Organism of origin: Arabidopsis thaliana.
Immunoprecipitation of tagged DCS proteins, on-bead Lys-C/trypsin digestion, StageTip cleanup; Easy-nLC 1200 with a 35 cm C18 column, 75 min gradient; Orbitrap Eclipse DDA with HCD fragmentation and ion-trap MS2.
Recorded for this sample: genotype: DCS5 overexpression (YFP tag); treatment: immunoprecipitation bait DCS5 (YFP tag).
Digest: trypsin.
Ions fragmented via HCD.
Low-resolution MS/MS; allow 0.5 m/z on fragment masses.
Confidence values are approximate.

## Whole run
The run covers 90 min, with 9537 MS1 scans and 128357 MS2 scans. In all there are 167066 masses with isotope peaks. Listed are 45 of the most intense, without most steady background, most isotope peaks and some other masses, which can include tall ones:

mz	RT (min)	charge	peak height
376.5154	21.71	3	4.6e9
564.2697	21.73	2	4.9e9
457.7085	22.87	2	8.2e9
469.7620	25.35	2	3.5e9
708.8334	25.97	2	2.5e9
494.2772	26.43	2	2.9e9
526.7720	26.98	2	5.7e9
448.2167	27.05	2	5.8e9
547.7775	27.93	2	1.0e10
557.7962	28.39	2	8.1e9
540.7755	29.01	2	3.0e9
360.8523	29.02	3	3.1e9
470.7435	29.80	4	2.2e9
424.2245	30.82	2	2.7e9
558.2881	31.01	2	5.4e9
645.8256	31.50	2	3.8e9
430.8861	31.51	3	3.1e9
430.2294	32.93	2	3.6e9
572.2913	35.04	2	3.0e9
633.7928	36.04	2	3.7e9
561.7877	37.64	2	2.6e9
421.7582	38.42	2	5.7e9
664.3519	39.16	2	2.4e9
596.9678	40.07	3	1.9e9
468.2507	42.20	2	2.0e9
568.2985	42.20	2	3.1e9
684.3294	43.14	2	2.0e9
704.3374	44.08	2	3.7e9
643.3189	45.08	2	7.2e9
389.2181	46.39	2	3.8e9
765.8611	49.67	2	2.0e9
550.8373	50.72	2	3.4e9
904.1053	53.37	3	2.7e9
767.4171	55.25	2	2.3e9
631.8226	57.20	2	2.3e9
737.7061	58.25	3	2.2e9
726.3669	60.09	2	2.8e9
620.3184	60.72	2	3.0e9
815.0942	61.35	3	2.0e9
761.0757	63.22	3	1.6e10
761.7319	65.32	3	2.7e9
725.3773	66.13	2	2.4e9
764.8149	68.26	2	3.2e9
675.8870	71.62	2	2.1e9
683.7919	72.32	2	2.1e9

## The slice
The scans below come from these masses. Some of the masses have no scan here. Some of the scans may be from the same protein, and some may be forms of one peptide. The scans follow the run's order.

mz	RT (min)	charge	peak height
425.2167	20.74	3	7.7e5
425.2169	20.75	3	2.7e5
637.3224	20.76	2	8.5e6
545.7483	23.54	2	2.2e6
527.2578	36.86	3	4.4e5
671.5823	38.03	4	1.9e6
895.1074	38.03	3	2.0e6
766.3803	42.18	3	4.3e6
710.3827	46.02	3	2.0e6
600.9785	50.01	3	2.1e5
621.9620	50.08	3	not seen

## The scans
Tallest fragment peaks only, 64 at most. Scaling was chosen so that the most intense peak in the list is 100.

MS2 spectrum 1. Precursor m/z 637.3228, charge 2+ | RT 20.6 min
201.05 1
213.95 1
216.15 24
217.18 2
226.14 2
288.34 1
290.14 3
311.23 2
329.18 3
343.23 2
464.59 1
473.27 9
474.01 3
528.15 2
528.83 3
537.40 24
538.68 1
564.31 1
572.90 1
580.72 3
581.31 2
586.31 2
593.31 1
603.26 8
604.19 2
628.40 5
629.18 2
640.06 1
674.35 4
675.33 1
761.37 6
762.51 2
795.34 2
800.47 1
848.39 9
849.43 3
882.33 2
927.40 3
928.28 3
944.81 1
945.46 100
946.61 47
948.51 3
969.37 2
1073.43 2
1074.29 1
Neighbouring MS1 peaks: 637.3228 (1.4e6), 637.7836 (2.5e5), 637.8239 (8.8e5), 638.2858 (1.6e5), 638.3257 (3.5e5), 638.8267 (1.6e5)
Assignments: y2 290.14, b3 329.18, y9^2 473.27, y10^2 537.40, y11^2 580.72, y5 603.26, y5+i 604.19, prec-H2O^2 628.40, y6 674.35, y6+i 675.33, y7 761.37, y7+i 762.51, y8 848.39, y8+i 849.43, y9-H2O 927.40, y9 945.46, y9+i 946.61
Possible sequences:
1) ISKPSSAPSEDR	99%

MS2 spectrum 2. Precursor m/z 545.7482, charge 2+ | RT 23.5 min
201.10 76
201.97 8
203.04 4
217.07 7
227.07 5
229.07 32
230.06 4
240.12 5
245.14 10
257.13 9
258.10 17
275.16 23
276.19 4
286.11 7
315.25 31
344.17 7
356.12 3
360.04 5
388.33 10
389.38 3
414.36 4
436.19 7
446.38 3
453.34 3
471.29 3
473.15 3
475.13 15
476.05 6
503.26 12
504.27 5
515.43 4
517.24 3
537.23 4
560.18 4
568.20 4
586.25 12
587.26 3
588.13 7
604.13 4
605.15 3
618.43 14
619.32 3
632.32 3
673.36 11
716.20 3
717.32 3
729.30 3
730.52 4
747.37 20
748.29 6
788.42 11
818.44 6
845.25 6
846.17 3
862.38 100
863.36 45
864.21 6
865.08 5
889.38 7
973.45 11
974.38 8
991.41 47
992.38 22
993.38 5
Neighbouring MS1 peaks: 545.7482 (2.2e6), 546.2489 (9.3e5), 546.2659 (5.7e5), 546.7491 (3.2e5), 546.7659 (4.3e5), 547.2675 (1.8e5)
Assignments: a2 201.10, b2 229.07, y2-H2O 257.13, y2-NH3 258.10, y2 275.16, b3 344.17, y3 388.33, y3+i 389.38, b4 473.15, y4 503.26, y4+i 504.27, a5 560.18, b5 588.13, y5 618.43, y5+i 619.32, y6-H2O 729.30, y6 747.37, y6+i 748.29, y7 862.38, y7+i 863.36, y8-H2O 973.45, y8 991.41, y8+i 992.38
Possible sequences:
1) VEDEDDIQK	99%

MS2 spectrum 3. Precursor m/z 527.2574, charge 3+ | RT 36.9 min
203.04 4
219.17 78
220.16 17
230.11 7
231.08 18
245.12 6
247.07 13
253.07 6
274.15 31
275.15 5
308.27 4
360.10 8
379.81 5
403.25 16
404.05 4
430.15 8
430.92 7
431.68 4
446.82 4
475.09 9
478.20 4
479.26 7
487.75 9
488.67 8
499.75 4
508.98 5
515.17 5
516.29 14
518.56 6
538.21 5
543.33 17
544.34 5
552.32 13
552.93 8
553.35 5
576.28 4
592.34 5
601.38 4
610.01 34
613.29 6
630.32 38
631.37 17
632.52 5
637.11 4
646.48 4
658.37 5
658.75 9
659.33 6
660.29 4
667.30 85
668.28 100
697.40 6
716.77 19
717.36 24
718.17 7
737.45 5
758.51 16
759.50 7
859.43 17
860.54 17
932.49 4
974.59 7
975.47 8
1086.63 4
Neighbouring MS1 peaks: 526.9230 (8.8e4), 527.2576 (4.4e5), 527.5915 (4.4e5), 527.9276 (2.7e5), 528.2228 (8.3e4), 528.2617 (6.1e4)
Assignments: a2 219.17, b2 247.07, y2 274.15, y6^2 379.81, y3 403.25, y3+i 404.05, y7^2 430.15, y8^2 487.75, y4 516.29, y9-H2O^2 543.33, y9^2 552.32, y10^2 610.01, y5-NH3 613.29, y5 630.32, y5+i 631.37, y11-NH3^2 or y11-H2O^2 658.75, y11^2 667.30, y12^2 716.77, y6 758.51, y6+i 759.50, y7 859.43, y8 974.59
Possible sequences:
1) FVDDEDTKNIEVR	99%

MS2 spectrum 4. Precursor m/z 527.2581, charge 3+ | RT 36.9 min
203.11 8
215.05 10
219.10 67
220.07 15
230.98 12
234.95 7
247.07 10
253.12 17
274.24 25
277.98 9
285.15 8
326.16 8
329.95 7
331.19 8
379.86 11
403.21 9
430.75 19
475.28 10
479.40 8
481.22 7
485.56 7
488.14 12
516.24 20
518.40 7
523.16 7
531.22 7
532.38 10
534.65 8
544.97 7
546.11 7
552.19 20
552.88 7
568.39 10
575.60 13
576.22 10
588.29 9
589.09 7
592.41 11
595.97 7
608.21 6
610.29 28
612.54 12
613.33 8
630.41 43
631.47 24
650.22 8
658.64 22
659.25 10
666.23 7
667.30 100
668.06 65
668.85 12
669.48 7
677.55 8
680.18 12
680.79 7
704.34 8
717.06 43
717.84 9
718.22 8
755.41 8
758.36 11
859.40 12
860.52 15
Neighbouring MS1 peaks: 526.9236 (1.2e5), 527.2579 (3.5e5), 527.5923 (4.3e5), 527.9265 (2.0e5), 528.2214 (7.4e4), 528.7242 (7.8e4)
The same precursor as scan 3 and at about the same time. The peaks in common include that scan's y4, y5, y6, y6^2, y7, y9^2, y11^2 and y12^2.
Assignments: a2 219.10, b2 247.07, y2 274.24, y6^2 379.86, y3 403.21, y4 516.24, y9^2 552.19, y5 630.41, y5+i 631.47, y11^2 667.30, y12^2 717.06, y6 758.36, y7 859.40
Possible sequences:
1) FVDDEDTKNIEVR	99%

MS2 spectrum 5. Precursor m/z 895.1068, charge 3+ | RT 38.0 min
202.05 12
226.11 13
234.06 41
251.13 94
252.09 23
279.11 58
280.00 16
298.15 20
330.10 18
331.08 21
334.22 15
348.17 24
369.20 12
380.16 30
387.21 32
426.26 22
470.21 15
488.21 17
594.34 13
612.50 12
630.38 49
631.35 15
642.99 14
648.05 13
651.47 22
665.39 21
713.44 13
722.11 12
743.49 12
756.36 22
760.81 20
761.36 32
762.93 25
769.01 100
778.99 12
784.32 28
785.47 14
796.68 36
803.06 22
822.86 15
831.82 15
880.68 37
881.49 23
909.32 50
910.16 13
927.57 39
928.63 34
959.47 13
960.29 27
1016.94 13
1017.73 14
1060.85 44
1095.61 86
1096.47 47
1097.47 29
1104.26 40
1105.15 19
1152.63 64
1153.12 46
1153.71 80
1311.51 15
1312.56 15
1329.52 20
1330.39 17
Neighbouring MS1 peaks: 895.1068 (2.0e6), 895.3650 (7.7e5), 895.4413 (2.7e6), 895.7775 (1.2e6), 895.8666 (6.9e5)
Assignments: a2 251.13, b2 279.11, b3 380.16, y3-H2O 387.21, y11^2 612.50, y5 630.38, y5+i 631.35, y12^2 648.05, y6 743.49, y14^2 761.36, y23^3 769.01, y15^2 796.68, y17^2 880.68, y18^2 909.32, y8 927.57, y19^2 959.47, y20^2 1016.94, y21^2 1060.85, y10 1095.61, y10+i 1096.47, y22^2 1104.26, y23^2 1152.63
Possible sequences:
1) DYTPSSDTGPAAPEAKPAPSLPKEEK	99%

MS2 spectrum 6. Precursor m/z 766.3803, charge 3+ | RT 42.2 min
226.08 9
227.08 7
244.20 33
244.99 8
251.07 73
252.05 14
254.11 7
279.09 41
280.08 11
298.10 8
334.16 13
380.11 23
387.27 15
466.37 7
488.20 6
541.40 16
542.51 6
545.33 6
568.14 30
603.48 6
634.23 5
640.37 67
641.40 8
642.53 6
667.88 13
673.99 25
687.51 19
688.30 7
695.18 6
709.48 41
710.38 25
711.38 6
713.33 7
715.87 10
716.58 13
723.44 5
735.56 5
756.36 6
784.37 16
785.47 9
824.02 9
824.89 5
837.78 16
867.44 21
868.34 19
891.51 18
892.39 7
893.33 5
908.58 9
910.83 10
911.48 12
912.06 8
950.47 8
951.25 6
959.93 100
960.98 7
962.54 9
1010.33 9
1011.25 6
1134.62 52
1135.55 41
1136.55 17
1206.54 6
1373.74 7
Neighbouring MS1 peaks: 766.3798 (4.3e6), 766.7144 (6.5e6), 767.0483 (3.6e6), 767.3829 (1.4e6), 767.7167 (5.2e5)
Against scan 5, this peptide measures about 386.18 Da lighter. Shared peaks include scan 5's b2 and b3. Shifted by that mass, divided by the ion's charge: that scan's y5 to 244.20 (y2 here), y8 to 541.40 (y5 here), y10 to 709.48 (y7 here), y14^2 to 568.14 (y11^2 here), y15^2 to 603.48 (y12^2 here).
Assignments: y2-H2O 226.08, y2 244.20, a2 251.07, b2 279.09, b3 380.11, y5 541.40, y5+i 542.51, y11^2 568.14, y12^2 603.48, y20^3 640.37, y21^3 673.99, y14^2 687.51, y7 709.48, y15^2 715.87, y17^2 824.02, y8 837.78, b8 or y18^2 867.44, y9-NH3 891.51, y9-NH3+i 892.39, y9 908.58, y19^2 910.83, y20^2 959.93, y21^2 1010.33, y11 1134.62, y11+i 1135.55, y14 1373.74
Possible sequences:
1) DYTPSSDTGPAAPEAKPAPSLPK	99%

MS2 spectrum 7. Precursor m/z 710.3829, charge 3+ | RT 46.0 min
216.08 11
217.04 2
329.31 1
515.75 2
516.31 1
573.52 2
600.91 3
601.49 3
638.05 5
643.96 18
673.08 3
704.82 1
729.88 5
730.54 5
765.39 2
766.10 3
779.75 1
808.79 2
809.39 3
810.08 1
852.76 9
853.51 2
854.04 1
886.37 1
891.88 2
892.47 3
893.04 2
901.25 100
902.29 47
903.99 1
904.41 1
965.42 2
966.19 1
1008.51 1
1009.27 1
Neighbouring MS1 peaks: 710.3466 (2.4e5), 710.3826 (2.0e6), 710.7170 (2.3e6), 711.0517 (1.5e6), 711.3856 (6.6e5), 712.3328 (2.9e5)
Assignments: y10^2 573.52, y18^3 643.96, y13^2 729.88, y15^2 809.39, y16^2 852.76, y17^2 901.25
Possible sequences:
1) ISKPSSAPSEDRIFASPLAR	99%

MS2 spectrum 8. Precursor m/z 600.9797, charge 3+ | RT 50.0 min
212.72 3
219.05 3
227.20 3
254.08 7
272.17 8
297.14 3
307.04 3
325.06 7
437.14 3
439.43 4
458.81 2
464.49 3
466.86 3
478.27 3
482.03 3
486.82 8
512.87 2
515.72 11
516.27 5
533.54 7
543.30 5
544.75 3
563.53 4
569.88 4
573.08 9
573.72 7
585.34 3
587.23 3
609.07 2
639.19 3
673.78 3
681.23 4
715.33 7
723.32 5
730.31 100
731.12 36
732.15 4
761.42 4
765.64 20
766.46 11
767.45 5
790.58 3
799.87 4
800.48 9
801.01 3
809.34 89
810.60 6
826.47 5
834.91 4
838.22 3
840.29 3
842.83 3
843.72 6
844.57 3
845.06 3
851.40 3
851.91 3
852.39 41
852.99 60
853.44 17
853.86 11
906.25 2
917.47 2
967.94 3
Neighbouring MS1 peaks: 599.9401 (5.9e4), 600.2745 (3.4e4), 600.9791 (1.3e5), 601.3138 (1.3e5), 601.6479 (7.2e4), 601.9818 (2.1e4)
Relative to scan 7, the neutral mass is about 328.21 Da lighter. Shared peaks include that scan's y10^2, y13^2, y15^2 and y16^2.
Assignments: y9^2 515.72, y5 543.30, y10^2 573.08, y13^2 730.31, y7 761.42, y14^2 765.64, y15^2 809.34, y16^2 852.39
Possible sequences:
1) PSSAPSEDRIFASPLAR	99%

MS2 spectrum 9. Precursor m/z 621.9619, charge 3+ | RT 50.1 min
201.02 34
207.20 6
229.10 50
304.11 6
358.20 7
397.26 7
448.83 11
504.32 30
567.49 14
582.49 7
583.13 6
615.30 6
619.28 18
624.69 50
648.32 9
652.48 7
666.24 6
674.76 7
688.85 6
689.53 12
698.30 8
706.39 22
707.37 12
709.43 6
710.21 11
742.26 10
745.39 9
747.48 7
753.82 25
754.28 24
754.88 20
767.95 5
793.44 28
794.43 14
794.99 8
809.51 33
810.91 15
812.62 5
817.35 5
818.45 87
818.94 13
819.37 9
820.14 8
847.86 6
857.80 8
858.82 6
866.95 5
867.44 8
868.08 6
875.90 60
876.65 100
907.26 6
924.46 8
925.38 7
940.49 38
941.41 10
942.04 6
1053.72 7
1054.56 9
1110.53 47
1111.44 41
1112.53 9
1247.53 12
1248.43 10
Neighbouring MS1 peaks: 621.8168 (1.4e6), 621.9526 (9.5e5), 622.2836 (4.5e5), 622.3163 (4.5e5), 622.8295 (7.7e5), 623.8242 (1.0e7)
Assignments: a2 201.02, b2 229.10, y2 304.11, b3 358.20, y4 504.32, y5 619.28, y11^2 624.69, y12^2 674.76, y6 706.39, y6+i 707.37, y13^2 710.21, y14^2 753.82, b7 754.28, y7 793.44, y7+i 794.43, y15-H2O^2 809.51, y15^2 818.45, y16-H2O^2 866.95, y16^2 875.90, b9 924.46, y8 940.49, y8+i 941.41, y10 1110.53, y10+i 1111.44, y11 1247.53, y11+i 1248.43
Possible sequences:
1) LDESATHGLFSSDSIER	99%

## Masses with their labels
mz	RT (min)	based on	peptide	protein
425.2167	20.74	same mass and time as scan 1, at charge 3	ISKPSSAPSEDR	At3g13930
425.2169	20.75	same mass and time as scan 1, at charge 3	ISKPSSAPSEDR	At3g13930
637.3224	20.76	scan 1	ISKPSSAPSEDR	At3g13930
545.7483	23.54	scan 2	VEDEDDIQK	At3g13930
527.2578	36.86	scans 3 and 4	FVDDEDTKNIEVR	TPS27
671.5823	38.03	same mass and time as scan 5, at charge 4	DYTPSSDTGPAAPEAKPAPSLPKEEK	At3g13930
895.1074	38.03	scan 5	DYTPSSDTGPAAPEAKPAPSLPKEEK	At3g13930
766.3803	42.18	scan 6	DYTPSSDTGPAAPEAKPAPSLPK	At3g13930
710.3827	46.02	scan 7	ISKPSSAPSEDRIFASPLAR	At3g13930
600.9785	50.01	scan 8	PSSAPSEDRIFASPLAR	At3g13930
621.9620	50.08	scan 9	LDESATHGLFSSDSIER	ALAAT1

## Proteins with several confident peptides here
- Scans 1, 2, 5, 6, 7 and 8: 6 peptides of Dihydrolipoyllysine-residue acetyltransferase component 2 of pyruvate dehydrogenase complex, mitochondrial (At3g13930, Q8RWN9). These scans cover residues 187-195, 198-223 and 235-254 of its 539 residues.